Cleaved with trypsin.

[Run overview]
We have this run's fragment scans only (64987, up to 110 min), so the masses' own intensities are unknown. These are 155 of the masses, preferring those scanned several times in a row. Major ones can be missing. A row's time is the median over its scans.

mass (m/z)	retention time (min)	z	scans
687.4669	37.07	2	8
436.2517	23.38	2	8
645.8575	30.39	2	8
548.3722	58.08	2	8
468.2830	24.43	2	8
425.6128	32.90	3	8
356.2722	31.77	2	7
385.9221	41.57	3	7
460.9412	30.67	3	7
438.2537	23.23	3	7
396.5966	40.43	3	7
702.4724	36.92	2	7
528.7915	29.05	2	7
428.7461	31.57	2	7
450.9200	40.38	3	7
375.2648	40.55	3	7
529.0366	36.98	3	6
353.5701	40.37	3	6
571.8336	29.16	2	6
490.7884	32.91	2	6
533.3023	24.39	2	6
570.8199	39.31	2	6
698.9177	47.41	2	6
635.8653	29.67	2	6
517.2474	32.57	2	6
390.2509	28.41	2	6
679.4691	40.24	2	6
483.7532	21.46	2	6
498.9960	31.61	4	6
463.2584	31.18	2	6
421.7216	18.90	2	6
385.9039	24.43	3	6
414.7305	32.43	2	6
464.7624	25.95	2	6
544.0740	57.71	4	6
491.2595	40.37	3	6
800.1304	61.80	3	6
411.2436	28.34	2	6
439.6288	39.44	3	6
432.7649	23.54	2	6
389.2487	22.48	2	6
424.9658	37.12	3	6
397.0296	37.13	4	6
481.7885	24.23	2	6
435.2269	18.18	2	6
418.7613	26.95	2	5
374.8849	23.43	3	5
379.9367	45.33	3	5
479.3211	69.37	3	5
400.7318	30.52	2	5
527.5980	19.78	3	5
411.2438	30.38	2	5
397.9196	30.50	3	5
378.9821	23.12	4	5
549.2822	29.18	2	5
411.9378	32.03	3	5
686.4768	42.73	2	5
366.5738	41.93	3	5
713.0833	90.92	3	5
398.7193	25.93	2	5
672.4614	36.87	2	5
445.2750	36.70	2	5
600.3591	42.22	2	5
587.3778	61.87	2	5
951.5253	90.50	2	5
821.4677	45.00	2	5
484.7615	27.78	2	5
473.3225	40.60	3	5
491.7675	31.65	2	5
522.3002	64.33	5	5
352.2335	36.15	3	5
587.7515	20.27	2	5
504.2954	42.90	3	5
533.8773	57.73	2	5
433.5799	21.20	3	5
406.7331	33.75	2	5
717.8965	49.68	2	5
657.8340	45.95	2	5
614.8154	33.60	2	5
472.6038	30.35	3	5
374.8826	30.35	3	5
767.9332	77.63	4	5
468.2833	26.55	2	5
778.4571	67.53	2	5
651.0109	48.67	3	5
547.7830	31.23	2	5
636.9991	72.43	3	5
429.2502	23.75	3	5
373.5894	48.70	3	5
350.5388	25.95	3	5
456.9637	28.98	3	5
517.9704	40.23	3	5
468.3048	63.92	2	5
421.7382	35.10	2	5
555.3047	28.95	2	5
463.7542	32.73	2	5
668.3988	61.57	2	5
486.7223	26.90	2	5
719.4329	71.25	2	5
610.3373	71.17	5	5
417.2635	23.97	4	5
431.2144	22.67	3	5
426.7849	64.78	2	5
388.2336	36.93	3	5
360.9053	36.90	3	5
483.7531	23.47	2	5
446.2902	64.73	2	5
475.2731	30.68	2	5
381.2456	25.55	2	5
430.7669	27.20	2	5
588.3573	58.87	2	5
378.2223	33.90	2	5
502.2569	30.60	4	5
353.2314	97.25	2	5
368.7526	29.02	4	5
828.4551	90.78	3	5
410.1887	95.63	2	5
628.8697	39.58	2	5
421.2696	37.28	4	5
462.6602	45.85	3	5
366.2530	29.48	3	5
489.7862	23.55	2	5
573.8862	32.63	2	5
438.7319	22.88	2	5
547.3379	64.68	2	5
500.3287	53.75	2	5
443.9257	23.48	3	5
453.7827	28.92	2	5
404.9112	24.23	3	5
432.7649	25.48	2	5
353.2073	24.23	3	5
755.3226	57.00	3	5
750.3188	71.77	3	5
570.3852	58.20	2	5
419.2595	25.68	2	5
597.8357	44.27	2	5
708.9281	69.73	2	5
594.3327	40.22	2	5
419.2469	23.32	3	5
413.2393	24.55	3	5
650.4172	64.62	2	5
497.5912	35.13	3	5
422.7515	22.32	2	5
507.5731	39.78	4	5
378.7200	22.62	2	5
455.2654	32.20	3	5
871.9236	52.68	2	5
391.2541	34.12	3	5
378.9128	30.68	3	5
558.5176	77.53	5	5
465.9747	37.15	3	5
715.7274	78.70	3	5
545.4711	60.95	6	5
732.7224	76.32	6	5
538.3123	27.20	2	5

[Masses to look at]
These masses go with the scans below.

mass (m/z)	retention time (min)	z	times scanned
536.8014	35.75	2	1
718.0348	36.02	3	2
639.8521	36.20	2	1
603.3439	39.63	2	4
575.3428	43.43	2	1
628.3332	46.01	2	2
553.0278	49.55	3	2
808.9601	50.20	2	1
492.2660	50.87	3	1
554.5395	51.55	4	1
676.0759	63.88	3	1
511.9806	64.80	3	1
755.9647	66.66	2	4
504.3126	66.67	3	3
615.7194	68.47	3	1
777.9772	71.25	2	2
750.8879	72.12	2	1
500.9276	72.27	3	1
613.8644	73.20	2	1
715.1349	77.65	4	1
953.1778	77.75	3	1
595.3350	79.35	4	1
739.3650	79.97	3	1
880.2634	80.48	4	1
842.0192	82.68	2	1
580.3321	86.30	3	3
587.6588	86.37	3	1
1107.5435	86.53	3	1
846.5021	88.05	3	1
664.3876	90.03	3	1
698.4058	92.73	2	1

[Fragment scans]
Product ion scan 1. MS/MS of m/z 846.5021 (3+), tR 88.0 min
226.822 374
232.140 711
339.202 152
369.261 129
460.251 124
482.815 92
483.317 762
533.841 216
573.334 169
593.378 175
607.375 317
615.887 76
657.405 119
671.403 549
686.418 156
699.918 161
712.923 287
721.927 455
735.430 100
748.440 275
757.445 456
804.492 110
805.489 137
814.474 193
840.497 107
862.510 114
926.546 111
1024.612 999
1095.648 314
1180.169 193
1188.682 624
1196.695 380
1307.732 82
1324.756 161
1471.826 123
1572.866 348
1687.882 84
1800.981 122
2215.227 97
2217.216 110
Peak assignments: y9 = 1024.612 | b3(2+) = 483.317 | y2 = 232.140 | b6(2+) = 671.403 | b8(2+) = 757.445 | b7(2+) = 721.927 | y11 = 1196.695 | y14 = 1572.866 | b5(2+) = 607.375 | y10 = 1095.648 | b7-18(2+) = 712.923 | b8-18(2+) = 748.440 | b4(2+) = 533.841 | y7 = 814.474 | y5 = 573.334 | y12 = 1324.756 | y6 = 686.418 | int PLQ = 339.202 | b1(2+) = 369.261 | y4 = 460.251 | y13 = 1471.826 | y16 = 1800.981 | b10(2+) = 862.510 | b11(2+) = 926.546 | precursor-18(3+) = 840.497 | y12-17 = 1307.732
Hits:
#1 [+304.2071]-K[+304.2071]LDTFQTAPLQLILDGR - 0.99

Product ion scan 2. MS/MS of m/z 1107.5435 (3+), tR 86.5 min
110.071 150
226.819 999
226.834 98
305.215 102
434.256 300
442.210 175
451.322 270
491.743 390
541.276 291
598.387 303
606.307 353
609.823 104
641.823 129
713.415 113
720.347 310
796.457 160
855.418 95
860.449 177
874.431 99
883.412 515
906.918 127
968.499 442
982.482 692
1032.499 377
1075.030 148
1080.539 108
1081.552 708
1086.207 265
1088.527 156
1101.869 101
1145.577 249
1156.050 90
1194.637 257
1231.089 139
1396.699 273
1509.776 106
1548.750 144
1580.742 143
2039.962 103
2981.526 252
Peak assignments: b7 = 1081.552 | b6 = 982.482 | b5 = 883.412 | y6-64 = 968.499 | y6 = 1032.499 | b3 = 606.307 | b4 = 720.347 | y2 = 598.387 | b1 = 434.256 | b10 = 1396.699 | y1 = 451.322 | precursor-64(3+) = 1086.207 | b8 = 1194.637 | y7 = 1145.577 | y4 = 860.449 | y4-64 = 796.457 | b17(2+) = 1088.527 | immonium H = 110.071 | b20(2+) = 1231.089 | y8(2+) = 641.823 | y3 = 713.415 | b11 = 1509.776 | y8-64(2+) = 609.823 | y15 = 2039.962 | whole tag = 305.215 | precursor-17(3+) = 1101.869 | a5 = 855.418
Hits:
#1 [+304.2071]-EGDNYVVLSDILGDEDHLGDM[+15.9949]DFK[+304.2071] - 0.99

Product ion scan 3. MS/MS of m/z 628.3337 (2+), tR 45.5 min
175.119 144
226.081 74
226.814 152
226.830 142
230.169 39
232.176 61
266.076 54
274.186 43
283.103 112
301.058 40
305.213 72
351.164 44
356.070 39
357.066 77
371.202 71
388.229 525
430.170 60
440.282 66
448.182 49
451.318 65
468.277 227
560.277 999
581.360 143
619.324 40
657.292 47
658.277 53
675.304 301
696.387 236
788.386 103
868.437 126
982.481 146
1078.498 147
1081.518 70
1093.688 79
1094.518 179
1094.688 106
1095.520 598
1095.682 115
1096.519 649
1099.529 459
Peak assignments: y5 = 560.277 | y3 = 388.229 | y6 = 675.304 | b3 = 696.387 | b1 = 468.277 | b6 = 982.481 | y1 = 175.119 | b2 = 581.360 | b5 = 868.437 | y7 = 788.386 | whole tag = 305.213 | y3-17 = 371.202 | a1 = 440.282 | y6-17 = 658.277 | y6-18 = 657.292 | y2 = 274.186 | precursor-18(2+) = 619.324
Hits:
#1 [+304.2071]-YLN[+0.9840]GDNVR - 0.99

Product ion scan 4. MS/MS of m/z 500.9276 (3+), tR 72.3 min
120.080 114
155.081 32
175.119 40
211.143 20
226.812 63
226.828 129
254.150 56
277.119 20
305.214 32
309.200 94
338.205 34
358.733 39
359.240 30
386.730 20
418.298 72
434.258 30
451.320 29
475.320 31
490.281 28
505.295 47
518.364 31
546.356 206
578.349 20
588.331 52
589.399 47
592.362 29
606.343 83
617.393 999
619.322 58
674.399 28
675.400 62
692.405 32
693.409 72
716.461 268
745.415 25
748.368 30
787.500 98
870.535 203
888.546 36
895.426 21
Peak assignments: immonium F = 120.080 | b3 = 606.343 | y5 = 619.322 | b3-18 = 588.331 | b2 = 505.295 | y1 = 175.119 | whole tag = 305.214 | y6 = 748.368 | b1 = 434.258 | y3 = 359.240 | y4 = 490.281 | a3 = 578.349
Hits:
#1 [+304.2071]-Q[+0.9840]ATFEEMIAR - 0.98

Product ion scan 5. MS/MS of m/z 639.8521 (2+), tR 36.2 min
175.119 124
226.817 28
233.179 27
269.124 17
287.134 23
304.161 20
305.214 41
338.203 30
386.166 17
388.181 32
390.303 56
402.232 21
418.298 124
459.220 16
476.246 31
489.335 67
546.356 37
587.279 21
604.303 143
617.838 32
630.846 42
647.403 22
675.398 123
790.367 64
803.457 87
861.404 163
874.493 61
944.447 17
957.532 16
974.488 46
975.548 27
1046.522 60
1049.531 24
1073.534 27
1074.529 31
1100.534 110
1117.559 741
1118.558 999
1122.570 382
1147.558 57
Peak assignments: y8 = 861.404 | y5 = 604.303 | y1 = 175.119 | b1 = 418.298 | b4 = 675.398 | b5 = 803.457 | b2 = 489.335 | y7 = 790.367 | b6 = 874.493 | a1 = 390.303 | precursor-18(2+) = 630.846 | whole tag = 305.214 | b3 = 546.356 | y3-17 = 388.181 | y4 = 476.246 | b7 = 975.548 | y2-17 = 287.134 | a4 = 647.403 | y5-17 = 587.279 | y2 = 304.161 | int AGEQ = 386.166 | y4-17 = 459.220 | b7-18 = 957.532
Hits:
#1 [+304.2071]-LAGEQATER - 0.99

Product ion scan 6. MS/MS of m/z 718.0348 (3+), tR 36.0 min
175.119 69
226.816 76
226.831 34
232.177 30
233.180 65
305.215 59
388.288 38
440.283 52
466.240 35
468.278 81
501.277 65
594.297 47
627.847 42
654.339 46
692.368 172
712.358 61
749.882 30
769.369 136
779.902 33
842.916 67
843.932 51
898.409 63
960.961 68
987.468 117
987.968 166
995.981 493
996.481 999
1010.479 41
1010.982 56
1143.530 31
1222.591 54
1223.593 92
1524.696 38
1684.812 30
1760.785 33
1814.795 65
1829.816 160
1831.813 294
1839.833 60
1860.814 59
Peak assignments: y8(2+) = 692.368 | b4 = 769.369 | b1 = 468.278 | y1 = 175.119 | y11(2+) = 842.916 | b5 = 898.409 | precursor-17(3+) = 712.358 | whole tag = 305.215 | a1 = 440.283 | b9(2+) = 843.932 | y4 = 594.297 | b3 = 654.339 | y7(2+) = 627.847 | y3 = 466.240 | b8(2+) = 779.902 | y9(2+) = 749.882 | y11 = 1684.812
Hits:
#1 [+304.2071]-YGEDENNK[+304.2071]QYQR - 0.99

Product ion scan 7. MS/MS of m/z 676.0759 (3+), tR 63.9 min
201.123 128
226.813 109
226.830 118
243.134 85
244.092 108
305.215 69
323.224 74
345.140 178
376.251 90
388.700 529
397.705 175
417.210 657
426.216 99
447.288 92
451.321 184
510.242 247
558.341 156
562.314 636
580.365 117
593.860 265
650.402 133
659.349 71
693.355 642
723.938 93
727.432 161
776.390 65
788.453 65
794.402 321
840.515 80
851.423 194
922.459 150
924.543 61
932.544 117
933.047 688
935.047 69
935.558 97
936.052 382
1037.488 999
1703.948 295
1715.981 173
Peak assignments: b5(2+) = 593.860 | y1 = 451.321 | y3 = 727.432 | b4(2+) = 558.341 | b6(2+) = 650.402 | y2 = 580.365 | b7(2+) = 723.938 | y4 = 840.515 | whole tag = 305.215 | b8(2+) = 788.453
Hits:
#1 [+304.2071]-K[+304.2071]YSQALFEK[+304.2071] - 0.90

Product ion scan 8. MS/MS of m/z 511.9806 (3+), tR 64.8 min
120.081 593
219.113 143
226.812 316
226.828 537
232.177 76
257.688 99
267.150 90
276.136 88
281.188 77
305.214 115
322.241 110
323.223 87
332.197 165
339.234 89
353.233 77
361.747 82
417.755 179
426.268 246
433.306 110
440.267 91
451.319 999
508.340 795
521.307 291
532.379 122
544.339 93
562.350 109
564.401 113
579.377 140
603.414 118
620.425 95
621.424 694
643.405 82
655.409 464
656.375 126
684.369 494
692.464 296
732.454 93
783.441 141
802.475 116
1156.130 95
Peak assignments: y1 = 451.319 | y2 = 508.340 | immonium F = 120.081 | y3 = 655.409 | b2 = 532.379 | b3 = 603.414 | y4 = 802.475 | whole tag = 305.214 | y1-18 = 433.306 | b2-18(2+) = 257.688 | b4 = 732.454 | b5(2+) = 440.267
Hits:
#1 K[+304.2071]VAEFFGK[+304.2071] - 0.50
#2 [+304.2071]-KVAEFFGK[+304.2071] - 0.40
Localization is not certain.

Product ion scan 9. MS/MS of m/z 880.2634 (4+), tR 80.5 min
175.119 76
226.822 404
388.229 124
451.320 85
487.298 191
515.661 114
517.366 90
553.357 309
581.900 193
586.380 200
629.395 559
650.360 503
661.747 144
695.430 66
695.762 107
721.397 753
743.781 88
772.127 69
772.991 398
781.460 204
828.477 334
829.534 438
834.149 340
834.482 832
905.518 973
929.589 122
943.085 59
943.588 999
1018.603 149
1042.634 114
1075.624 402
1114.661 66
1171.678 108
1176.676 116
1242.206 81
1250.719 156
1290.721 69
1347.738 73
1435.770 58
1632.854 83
Peak assignments: b12(2+) = 943.588 | y9 = 905.518 | y8 = 834.482 | y7 = 721.397 | b12(3+) = 629.395 | y6 = 650.360 | b10(2+) = 829.534 | y11 = 1075.624 | b9(2+) = 772.991 | b19(3+) = 834.149 | b10(3+) = 553.357 | b17(3+) = 781.460 | b11(3+) = 586.380 | b5(2+) = 581.900 | y5 = 487.298 | b19(2+) = 1250.719 | y10 = 1018.603 | b13(3+) = 661.747 | y4 = 388.229 | y12 = 1176.676 | b14(2+) = 1042.634 | b9(3+) = 515.661 | b17(2+) = 1171.678 | b14(3+)+i = 695.762 | y17 = 1632.854 | b19-17(2+) = 1242.206 | y1 = 175.119 | y14 = 1347.738 | y13 = 1290.721 | b16(2+) = 1114.661 | b14(3+) = 695.430
Hits:
#1 [+304.2071]-RGVLK[+304.2071]PGVELVEPTSGNTGIALAYVAAAR - 0.99

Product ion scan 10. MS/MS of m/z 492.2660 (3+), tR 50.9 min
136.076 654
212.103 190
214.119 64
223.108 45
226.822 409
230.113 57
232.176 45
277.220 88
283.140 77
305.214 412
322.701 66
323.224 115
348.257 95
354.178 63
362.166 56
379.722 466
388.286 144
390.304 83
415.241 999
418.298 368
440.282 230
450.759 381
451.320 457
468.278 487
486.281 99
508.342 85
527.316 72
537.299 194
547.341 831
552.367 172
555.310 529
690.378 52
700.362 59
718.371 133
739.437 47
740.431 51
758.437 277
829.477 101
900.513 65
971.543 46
Peak assignments: b2 = 547.341 | whole tag = 305.214 | b1 = 418.298 | b4 = 758.437 | int ATG-18 = 212.103 | b5 = 829.477 | a1 = 390.304 | int PNA = 283.140 | b6 = 900.513 | int AAA = 214.119 | int PNAA = 354.178 | int ATG = 230.113 | y4 = 362.166 | b4-18 = 740.431 | b7 = 971.543
Hits:
#1 [+304.2071]-IEPNAAAAATGAN - 0.99

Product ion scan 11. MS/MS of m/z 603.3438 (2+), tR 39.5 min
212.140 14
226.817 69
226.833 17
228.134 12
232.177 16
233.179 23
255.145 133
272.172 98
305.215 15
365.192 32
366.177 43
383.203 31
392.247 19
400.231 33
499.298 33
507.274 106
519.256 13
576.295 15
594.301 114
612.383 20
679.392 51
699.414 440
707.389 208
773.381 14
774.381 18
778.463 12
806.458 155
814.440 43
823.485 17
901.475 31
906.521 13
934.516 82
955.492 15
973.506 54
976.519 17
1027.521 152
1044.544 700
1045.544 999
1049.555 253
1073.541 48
Peak assignments: y6 = 699.414 | b4 = 707.389 | b5 = 806.458 | y2-17 = 255.145 | b3 = 594.301 | b2 = 507.274 | y2 = 272.172 | b6 = 934.516 | a4 = 679.392 | y7 = 814.440 | y3 = 400.231 | y4 = 499.298 | y3-17 = 383.203 | y5 = 612.383 | b1 = 392.247 | b3-18 = 576.295 | whole tag = 305.215 | a6 = 906.521 | a5 = 778.463
Hits:
#1 [+304.2071]-SDSIVQPR - 0.99

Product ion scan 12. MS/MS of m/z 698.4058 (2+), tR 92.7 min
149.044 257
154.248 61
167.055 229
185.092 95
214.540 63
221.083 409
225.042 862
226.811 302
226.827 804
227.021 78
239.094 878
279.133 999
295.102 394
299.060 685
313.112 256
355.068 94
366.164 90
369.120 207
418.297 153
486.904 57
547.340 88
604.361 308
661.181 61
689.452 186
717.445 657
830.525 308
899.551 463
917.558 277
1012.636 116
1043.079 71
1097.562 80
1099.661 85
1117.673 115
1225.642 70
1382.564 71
Peak assignments: y2 = 279.133 | b4 = 717.445 | b6-18 = 899.551 | b3 = 604.361 | b5 = 830.525 | b6 = 917.558 | a4 = 689.452 | b1 = 418.297 | b7-18 = 1012.636 | b8 = 1117.673 | y3 = 366.164 | b2 = 547.340 | b8-18 = 1099.661
Hits:
#1 [+304.2071]-LEGLLSLSPY - 0.99

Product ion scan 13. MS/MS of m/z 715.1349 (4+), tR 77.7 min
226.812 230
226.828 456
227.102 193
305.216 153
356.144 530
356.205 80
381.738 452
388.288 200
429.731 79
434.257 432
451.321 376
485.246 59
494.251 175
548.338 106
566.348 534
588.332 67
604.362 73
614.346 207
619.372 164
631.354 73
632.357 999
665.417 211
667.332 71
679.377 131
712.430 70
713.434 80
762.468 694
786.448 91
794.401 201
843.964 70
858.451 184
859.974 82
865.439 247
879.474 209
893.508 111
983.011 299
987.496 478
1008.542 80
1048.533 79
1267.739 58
Peak assignments: b3 = 632.357 | y4 = 762.468 | y2 = 566.348 | int PEE = 356.144 | b6 = 987.496 | y4(2+) = 381.738 | b1 = 434.257 | y1 = 451.321 | b12(2+) = 983.011 | y3 = 665.417 | y10(2+) = 879.474 | b3-18 = 614.346 | int DK[+304.2071]MD = 794.401 | int PE = 227.102 | b5 = 858.451 | int ADK[+304.2071] = 619.372 | whole tag = 305.216 | int DK[+304.2071]M = 679.377 | y5 = 893.508 | y2-18 = 548.338 | y8(2+) = 786.448 | b10(2+) = 859.974 | y6 = 1008.542 | b13(2+) = 1048.533 | a3 = 604.362 | int PTPEEI = 667.332 | y9(2+) = 843.964
Hits:
#1 [+304.2071]-EPTPEEIADK[+304.2071]MDMPVDK[+304.2071] - 0.99

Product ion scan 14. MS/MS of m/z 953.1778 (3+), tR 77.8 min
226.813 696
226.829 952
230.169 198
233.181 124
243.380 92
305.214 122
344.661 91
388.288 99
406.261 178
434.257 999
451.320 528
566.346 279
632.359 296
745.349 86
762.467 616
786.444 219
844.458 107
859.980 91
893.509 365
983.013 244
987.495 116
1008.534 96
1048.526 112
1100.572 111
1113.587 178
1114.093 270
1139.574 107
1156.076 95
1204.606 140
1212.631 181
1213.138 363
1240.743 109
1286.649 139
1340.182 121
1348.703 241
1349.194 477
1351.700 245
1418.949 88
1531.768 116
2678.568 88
The same neutral mass as scan 13, in a different charge state and at about the same time. The peaks in common include that scan's b12(2+), b13(2+), y1, y2, y4, y5, y6 and y8(2+).
Peak assignments: b1 = 434.257 | y4 = 762.467 | y1 = 451.320 | y5 = 893.509 | y16(2+)+i = 1213.138 | b3 = 632.359 | y2 = 566.346 | y14(2+)+i = 1114.093 | b12(2+) = 983.013 | y8(2+) = 786.444 | y16(2+) = 1212.631 | y14(2+) = 1113.587 | a1 = 406.261 | b9 = 1286.649 | whole tag = 305.214 | b6 = 987.495 | b13(2+) = 1048.526 | b7 = 1100.572 | y7 = 1139.574 | y6 = 1008.534 | b10(2+) = 859.980
Hits:
#1 [+304.2071]-EPTPEEIADK[+304.2071]MDMPVDK[+304.2071] - 0.99

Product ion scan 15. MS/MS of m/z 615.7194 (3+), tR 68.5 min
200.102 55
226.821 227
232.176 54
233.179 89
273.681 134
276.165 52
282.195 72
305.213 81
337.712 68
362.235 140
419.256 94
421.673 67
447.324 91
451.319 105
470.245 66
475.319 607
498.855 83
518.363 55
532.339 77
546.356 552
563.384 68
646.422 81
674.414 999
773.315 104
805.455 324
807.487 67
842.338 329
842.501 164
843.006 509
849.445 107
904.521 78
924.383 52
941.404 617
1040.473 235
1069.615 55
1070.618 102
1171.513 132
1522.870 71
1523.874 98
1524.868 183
Peak assignments: b5 = 849.445 | y1 = 451.319 | b1 = 419.256 | y3(2+) = 498.855 | whole tag = 305.213 | b2 = 532.339
Hits:
#1 [+304.2071]-NLMADLK[+304.2071]K[+304.2071] - 0.90

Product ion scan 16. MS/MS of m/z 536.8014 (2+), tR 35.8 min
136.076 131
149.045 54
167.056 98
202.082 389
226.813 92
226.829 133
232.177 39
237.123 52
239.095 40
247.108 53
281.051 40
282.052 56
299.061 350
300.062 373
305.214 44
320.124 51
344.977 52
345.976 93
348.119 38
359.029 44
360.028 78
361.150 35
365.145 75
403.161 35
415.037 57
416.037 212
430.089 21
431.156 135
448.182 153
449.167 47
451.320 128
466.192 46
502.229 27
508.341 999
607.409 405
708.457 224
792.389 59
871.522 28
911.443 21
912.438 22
Peak assignments: y2 = 508.341 | y3 = 607.409 | b2 = 202.082 | y4 = 708.457 | b4-18 = 448.182 | immonium Y = 136.076 | y1 = 451.320 | b3 = 365.145 | b4-17 = 449.167 | b4 = 466.192 | whole tag = 305.214 | b3-17 = 348.119 | y5 = 871.522
Hits:
#1 SNYTVGK[+304.2071] - 0.98

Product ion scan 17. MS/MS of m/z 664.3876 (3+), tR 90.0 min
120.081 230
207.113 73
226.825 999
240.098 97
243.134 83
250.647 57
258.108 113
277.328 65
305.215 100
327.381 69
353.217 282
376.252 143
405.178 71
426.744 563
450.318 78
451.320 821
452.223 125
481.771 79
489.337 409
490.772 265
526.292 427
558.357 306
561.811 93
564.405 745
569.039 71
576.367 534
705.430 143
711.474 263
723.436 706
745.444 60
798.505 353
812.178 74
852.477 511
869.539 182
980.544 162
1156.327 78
Peak assignments: y1 = 451.320 | y2 = 564.405 | b4 = 723.436 | b3 = 576.367 | b5 = 852.477 | b2 = 489.337 | y4 = 798.505 | b3-18 = 558.357 | y3 = 711.474 | immonium F = 120.081 | y5 = 869.539 | b6 = 980.544 | b1 = 376.252 | b4-18 = 705.430 | int EQ = 258.108 | whole tag = 305.215 | int EQ-18 = 240.098 | int FEQ = 405.178
Hits:
#1 [+304.2071]-AISFEQAAASFLK[+304.2071] - 0.99

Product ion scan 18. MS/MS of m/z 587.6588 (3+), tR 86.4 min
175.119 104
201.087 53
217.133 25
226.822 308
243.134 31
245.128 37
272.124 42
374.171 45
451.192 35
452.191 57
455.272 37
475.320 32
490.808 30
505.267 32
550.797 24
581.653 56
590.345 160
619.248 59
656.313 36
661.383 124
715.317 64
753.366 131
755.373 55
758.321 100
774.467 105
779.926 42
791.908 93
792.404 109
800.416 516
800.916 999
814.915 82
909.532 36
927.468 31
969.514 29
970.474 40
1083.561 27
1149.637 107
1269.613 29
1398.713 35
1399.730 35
Peak assignments: none
Hits: unidentified

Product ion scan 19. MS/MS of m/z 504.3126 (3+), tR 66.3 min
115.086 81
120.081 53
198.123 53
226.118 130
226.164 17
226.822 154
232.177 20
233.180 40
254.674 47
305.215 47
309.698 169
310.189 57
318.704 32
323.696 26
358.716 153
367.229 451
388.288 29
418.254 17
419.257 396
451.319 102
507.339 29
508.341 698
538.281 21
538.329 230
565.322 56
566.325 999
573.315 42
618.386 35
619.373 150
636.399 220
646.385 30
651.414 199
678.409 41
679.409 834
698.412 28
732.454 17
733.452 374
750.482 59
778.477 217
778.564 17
Peak assignments: b2 = 566.325 | b3 = 679.409 | y2 = 508.341 | y4(2+) = 367.229 | b1 = 419.257 | y4 = 733.452 | a2 = 538.329 | y3 = 636.399 | b4 = 778.477 | a3 = 651.414 | y4-17(2+) = 358.716 | y3-17 = 619.373 | int PQ = 226.118 | y1 = 451.319 | a4 = 750.482 | y3-17(2+) = 310.189 | immonium F = 120.081 | int PQ-28 = 198.123 | y2(2+) = 254.674 | whole tag = 305.215 | y3-18 = 618.386 | y3(2+) = 318.704 | y1(2+) = 226.164
Hits:
#1 [+304.2071]-NFLVPQGK[+304.2071] - 0.99

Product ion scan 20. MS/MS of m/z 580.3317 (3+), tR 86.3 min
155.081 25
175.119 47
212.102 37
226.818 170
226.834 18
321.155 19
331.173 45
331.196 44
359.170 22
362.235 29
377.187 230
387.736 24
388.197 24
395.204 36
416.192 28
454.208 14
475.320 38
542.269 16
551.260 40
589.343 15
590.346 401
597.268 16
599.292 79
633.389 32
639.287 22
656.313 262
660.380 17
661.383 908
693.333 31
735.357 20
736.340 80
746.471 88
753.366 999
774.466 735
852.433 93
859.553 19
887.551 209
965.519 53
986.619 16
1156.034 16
Peak assignments: y7 = 753.366 | b4 = 661.383 | b5 = 774.466 | b3 = 590.346 | y6 = 656.313 | y7(2+) = 377.187 | b6 = 887.551 | y8 = 852.433 | a5 = 746.471 | y7-17 = 736.340 | y5 = 599.292 | y9 = 965.519 | y1 = 175.119 | b2 = 475.320 | int PGG = 212.102 | y3 = 395.204 | a4 = 633.389 | b1 = 362.235 | int PGGFG = 416.192 | int PG = 155.081 | int PGGF = 359.170 | y6-17 = 639.287 | a6 = 859.553 | y2-17 = 321.155 | y4 = 542.269 | b7 = 986.619
Hits:
#1 [+304.2071]-GLDAILVPGGFGYR - 0.99

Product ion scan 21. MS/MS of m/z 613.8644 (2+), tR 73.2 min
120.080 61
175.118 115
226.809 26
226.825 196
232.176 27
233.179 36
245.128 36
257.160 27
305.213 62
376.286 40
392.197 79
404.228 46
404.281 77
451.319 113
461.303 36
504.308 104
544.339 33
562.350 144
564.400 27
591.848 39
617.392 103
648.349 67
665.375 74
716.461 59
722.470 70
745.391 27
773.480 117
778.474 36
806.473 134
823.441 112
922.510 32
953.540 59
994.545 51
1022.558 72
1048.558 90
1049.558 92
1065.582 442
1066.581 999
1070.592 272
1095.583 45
Peak assignments: b3 = 562.350 | b5 = 806.473 | y1 = 175.118 | y7 = 823.441 | int PFF = 392.197 | b1 = 404.281 | y5 = 665.375 | y5-17 = 648.349 | whole tag = 305.213 | immonium F = 120.080 | b6 = 953.540 | y3-17 = 404.228 | a1 = 376.286 | a5 = 778.474 | b2 = 461.303 | b3-18 = 544.339 | y2-17 = 257.160
Hits:
#1 [+304.2071]-VGTPFFVR - 0.99
Likely interfering peptide: [+304.2071]-AQIVGMNVGTLK[+304.2071] (3+), giving y1 = 451.319 | b2 = 504.308 | y2 = 564.400 | b3 = 617.392 | b4 = 716.461 | y4 = 722.470 | b5 = 773.480

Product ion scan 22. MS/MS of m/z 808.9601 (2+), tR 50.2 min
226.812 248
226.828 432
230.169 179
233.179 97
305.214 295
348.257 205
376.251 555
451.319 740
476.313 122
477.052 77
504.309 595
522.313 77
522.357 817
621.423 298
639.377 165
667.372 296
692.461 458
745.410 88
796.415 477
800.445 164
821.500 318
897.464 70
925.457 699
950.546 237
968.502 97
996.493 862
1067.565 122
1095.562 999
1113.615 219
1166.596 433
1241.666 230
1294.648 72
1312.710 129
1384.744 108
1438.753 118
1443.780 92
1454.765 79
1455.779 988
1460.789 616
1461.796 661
Peak assignments: b7 = 1095.562 | b6 = 996.493 | y2 = 522.357 | y1 = 451.319 | b5 = 925.457 | b2 = 504.309 | b1 = 376.251 | b4 = 796.415 | y4 = 692.461 | b8 = 1166.596 | y5 = 821.500 | y3 = 621.423 | b3 = 667.372 | whole tag = 305.214 | y6 = 950.546 | y8 = 1241.666 | y7 = 1113.615 | a1 = 348.257 | a3 = 639.377 | precursor-17(2+) = 800.445 | a7 = 1067.565 | a2 = 476.313 | a6 = 968.502 | a5 = 897.464
Hits:
#1 [+304.2071]-AQYEEAVAK[+304.2071] - 0.99

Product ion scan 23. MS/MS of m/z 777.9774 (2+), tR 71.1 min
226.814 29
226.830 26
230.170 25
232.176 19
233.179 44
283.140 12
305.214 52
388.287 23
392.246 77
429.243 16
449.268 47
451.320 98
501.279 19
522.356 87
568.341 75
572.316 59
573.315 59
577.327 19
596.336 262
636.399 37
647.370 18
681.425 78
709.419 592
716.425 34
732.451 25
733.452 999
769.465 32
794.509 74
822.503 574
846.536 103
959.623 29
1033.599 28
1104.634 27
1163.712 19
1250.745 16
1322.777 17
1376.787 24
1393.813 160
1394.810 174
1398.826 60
Peak assignments: y4 = 733.452 | b4 = 709.419 | b5 = 822.503 | b3 = 596.336 | y5 = 846.536 | y1 = 451.320 | y2 = 522.356 | a4 = 681.425 | b1 = 392.246 | a3 = 568.341 | a5 = 794.509 | whole tag = 305.214 | b2 = 449.268 | y3 = 636.399 | y4-17 = 716.425 | precursor-17(2+) = 769.465 | y6 = 959.623 | b7 = 1033.599 | b8 = 1104.634 | y8 = 1163.712 | int PNA = 283.140
Hits:
#1 [+304.2071]-SGFLIPNAK[+304.2071] - 0.99

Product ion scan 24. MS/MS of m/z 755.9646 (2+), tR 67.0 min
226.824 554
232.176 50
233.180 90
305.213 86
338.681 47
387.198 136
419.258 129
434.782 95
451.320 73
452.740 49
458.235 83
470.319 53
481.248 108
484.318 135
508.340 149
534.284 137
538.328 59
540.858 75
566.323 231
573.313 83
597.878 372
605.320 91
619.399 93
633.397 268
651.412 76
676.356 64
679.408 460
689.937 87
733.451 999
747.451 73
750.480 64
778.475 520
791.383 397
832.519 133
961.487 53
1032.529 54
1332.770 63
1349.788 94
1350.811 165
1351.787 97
Same neutral mass as scan 19, at another charge. The peaks in common include that scan's b1, b2, b3, b4, y1, y2 and y4.
Peak assignments: y4 = 733.451 | b4 = 778.475 | b3 = 679.408 | b2 = 566.323 | y2 = 508.340 | y5 = 832.519 | b1 = 419.258 | whole tag = 305.213 | a3 = 651.412 | y1 = 451.320 | precursor-17(2+) = 747.451 | a4 = 750.480 | a2 = 538.328
Hits:
#1 [+304.2071]-NFLVPQGK[+304.2071] - 0.99

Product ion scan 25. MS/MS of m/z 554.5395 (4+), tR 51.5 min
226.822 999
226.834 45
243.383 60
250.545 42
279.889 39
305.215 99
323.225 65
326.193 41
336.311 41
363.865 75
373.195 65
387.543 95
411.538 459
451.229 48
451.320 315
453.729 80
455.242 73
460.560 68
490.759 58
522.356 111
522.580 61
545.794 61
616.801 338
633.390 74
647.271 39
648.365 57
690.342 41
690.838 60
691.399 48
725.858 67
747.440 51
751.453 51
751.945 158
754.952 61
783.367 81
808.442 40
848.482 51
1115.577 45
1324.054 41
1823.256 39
Peak assignments: b8(3+) = 411.538 | b8(2+) = 616.801 | y1 = 451.320 | y2 = 522.356 | whole tag = 305.215 | b11(2+) = 783.367 | y3-17 = 633.390 | b5(2+) = 455.242 | b9(3+) = 460.560 | b10(2+) = 725.858 | b7(3+) = 373.195 | b11(3+) = 522.580 | b9(2+)+i = 690.838 | b6(2+) = 490.759 | b9(2+) = 690.342
Hits:
#1 [+304.2071]-GERFDAHDFADQAK[+304.2071] - 0.99

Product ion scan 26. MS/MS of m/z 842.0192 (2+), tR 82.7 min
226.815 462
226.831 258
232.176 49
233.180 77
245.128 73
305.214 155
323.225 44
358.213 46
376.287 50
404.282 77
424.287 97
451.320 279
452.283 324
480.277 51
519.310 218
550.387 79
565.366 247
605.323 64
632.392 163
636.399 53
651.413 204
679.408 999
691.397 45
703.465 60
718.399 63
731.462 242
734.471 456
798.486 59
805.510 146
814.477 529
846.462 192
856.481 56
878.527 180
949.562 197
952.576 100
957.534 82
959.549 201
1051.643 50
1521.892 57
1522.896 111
Peak assignments: y4 = 734.471 | y1 = 451.320 | b4 = 731.462 | b2 = 519.310 | b6 = 949.562 | b5 = 878.527 | b3 = 632.392 | whole tag = 305.214 | y5 = 805.510 | y6 = 952.576 | y2 = 550.387 | b1 = 404.282 | a4 = 703.465 | a1 = 376.287 | y7 = 1051.643
Hits:
#1 [+304.2071]-VDLVFAPSVK[+304.2071] - 0.99
Likely interfering peptide: [+304.2071]-ENGLQIPFIIHTGYGQK[+304.2071] (3+), giving b3 = 605.323 | y3 = 636.399 | b4 = 718.399 | b5 = 846.462 | y5 = 856.481 | y6 = 957.534 | b6 = 959.549

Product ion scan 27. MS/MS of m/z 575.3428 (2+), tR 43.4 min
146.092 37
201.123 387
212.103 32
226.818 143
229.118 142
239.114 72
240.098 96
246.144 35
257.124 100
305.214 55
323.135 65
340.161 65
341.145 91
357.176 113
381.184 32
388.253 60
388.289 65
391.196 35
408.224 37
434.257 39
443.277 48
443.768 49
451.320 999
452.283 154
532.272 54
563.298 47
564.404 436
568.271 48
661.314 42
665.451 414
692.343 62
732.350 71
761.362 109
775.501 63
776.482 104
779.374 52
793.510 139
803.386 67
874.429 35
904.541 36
Peak assignments: y1 = 451.320 | y2 = 564.404 | y3 = 665.451 | a2 = 201.123 | y5-18(2+) = 452.283 | b2 = 229.118 | y4 = 793.510 | b3 = 357.176 | y4-17 = 776.482 | int QQ = 257.124 | y4-18 = 775.501 | y4-18(2+) = 388.253 | whole tag = 305.214 | b5-18 = 568.271 | y5-17 = 904.541
Hits:
#1 DIQQTIK[+304.2071] - 0.99

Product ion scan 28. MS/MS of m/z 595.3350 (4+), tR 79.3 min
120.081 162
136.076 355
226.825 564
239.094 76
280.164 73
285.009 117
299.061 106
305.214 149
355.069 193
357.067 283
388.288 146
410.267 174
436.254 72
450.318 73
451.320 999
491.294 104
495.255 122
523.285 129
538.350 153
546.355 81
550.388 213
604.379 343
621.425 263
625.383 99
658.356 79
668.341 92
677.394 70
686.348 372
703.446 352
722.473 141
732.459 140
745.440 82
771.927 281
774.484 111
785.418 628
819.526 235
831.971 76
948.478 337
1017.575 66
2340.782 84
Peak assignments: y1 = 451.320 | b4 = 785.418 | b3 = 686.348 | immonium Y = 136.076 | b5 = 948.478 | y3 = 621.425 | y5 = 819.526 | y5(2+) = 410.267 | whole tag = 305.214 | y4 = 722.473 | b2 = 523.285 | b3-18 = 668.341 | a3 = 658.356 | b1 = 436.254
Hits:
#1 [+304.2071]-MSYVYPTVGSAVPTGIK[+304.2071] - 0.99

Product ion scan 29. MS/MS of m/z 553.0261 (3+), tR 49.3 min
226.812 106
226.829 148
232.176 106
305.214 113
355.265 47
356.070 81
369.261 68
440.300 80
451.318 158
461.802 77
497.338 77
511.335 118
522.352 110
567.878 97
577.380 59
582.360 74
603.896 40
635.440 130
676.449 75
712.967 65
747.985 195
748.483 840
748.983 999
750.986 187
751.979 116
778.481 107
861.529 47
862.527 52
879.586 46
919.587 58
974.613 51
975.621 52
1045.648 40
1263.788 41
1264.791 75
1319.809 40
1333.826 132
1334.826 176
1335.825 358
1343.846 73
Peak assignments: y1 = 451.318 | whole tag = 305.214 | y4 = 778.481 | b3(2+) = 440.300 | y2 = 582.360 | b1(2+) = 369.261 | b3 = 879.586
Hits:
#1 [+304.2071]-K[+304.2071]AAPVMK[+304.2071] - 0.90

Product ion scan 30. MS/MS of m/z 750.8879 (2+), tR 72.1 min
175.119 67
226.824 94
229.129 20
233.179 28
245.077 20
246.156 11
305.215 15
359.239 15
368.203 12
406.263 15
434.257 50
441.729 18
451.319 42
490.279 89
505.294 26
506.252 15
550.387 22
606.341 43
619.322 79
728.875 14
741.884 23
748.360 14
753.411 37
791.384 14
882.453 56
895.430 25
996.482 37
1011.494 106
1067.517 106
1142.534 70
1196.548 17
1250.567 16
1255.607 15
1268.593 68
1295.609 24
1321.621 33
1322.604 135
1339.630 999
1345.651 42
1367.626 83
Same neutral mass as scan 4, at another charge and at about the same time. Shared peaks include scan 4's b1, b2, b3, y1, y3, y4, y5 and y6.
Peak assignments: b6 = 1011.494 | y9 = 1067.517 | y4 = 490.279 | y5 = 619.322 | b7 = 1142.534 | y1 = 175.119 | b5 = 882.453 | b1 = 434.257 | b3 = 606.341 | b4 = 753.411 | y8 = 996.482 | b2 = 505.294 | y7 = 895.430 | precursor-18(2+) = 741.884 | y2-17 = 229.129 | a1 = 406.263 | y3 = 359.239 | b8 = 1255.607 | whole tag = 305.215 | y6 = 748.360 | y2 = 246.156
Hits:
#1 [+304.2071]-Q[+0.9840]ATFEEMIAR - 0.99

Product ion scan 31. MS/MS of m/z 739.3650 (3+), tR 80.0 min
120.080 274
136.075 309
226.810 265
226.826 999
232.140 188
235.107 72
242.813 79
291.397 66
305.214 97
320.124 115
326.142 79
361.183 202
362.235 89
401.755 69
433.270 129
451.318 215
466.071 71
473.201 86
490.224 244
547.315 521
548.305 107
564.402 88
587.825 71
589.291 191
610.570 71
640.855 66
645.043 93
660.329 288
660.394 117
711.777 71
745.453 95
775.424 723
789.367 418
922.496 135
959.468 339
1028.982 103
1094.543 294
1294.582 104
Peak assignments: b5 = 775.424 | b3 = 547.315 | y7 = 789.367 | y9 = 959.468 | immonium Y = 136.075 | b8 = 1094.543 | y6 = 660.329 | immonium F = 120.080 | y4 = 490.224 | y3 = 361.183 | y5 = 589.291 | y2 = 232.140 | b6 = 922.496 | b2 = 433.270 | b4 = 660.394 | int DFG = 320.124 | y12 = 1294.582 | whole tag = 305.214 | b1 = 362.235 | y4-17 = 473.201
Hits:
#1 [+304.2071]-GANLDFGDYGLQ[+0.9840]AVEEGR - 0.99

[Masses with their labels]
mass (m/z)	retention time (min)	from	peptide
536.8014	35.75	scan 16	SNYTVGK[+304.2071]
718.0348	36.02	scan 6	[+304.2071]-YGEDENNK[+304.2071]QYQR
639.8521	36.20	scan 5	[+304.2071]-LAGEQATER
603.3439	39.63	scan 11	[+304.2071]-SDSIVQPR
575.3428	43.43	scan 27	DIQQTIK[+304.2071]
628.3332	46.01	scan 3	[+304.2071]-YLN[+0.9840]GDNVR
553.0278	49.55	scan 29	[+304.2071]-K[+304.2071]AAPVMK[+304.2071]
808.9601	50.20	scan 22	[+304.2071]-AQYEEAVAK[+304.2071]
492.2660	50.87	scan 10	[+304.2071]-IEPNAAAAATGAN
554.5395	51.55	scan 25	[+304.2071]-GERFDAHDFADQAK[+304.2071]
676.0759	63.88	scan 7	[+304.2071]-K[+304.2071]YSQALFEK[+304.2071]
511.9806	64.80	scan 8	K[+304.2071]VAEFFGK[+304.2071] (site uncertain)
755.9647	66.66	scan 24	[+304.2071]-NFLVPQGK[+304.2071]
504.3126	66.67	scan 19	[+304.2071]-NFLVPQGK[+304.2071]
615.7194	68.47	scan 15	[+304.2071]-NLMADLK[+304.2071]K[+304.2071]
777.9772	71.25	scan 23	[+304.2071]-SGFLIPNAK[+304.2071]
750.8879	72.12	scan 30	[+304.2071]-Q[+0.9840]ATFEEMIAR
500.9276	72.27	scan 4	[+304.2071]-Q[+0.9840]ATFEEMIAR
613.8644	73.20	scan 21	[+304.2071]-VGTPFFVR
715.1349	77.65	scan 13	[+304.2071]-EPTPEEIADK[+304.2071]MDMPVDK[+304.2071]
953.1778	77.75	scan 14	[+304.2071]-EPTPEEIADK[+304.2071]MDMPVDK[+304.2071]
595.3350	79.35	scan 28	[+304.2071]-MSYVYPTVGSAVPTGIK[+304.2071]
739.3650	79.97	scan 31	[+304.2071]-GANLDFGDYGLQ[+0.9840]AVEEGR
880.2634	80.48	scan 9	[+304.2071]-RGVLK[+304.2071]PGVELVEPTSGNTGIALAYVAAAR
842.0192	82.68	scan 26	[+304.2071]-VDLVFAPSVK[+304.2071]
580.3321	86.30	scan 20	[+304.2071]-GLDAILVPGGFGYR
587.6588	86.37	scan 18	unassigned
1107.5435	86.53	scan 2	[+304.2071]-EGDNYVVLSDILGDEDHLGDM[+15.9949]DFK[+304.2071]
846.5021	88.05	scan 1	[+304.2071]-K[+304.2071]LDTFQTAPLQLILDGR
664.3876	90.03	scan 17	[+304.2071]-AISFEQAAASFLK[+304.2071]
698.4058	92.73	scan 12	[+304.2071]-LEGLLSLSPY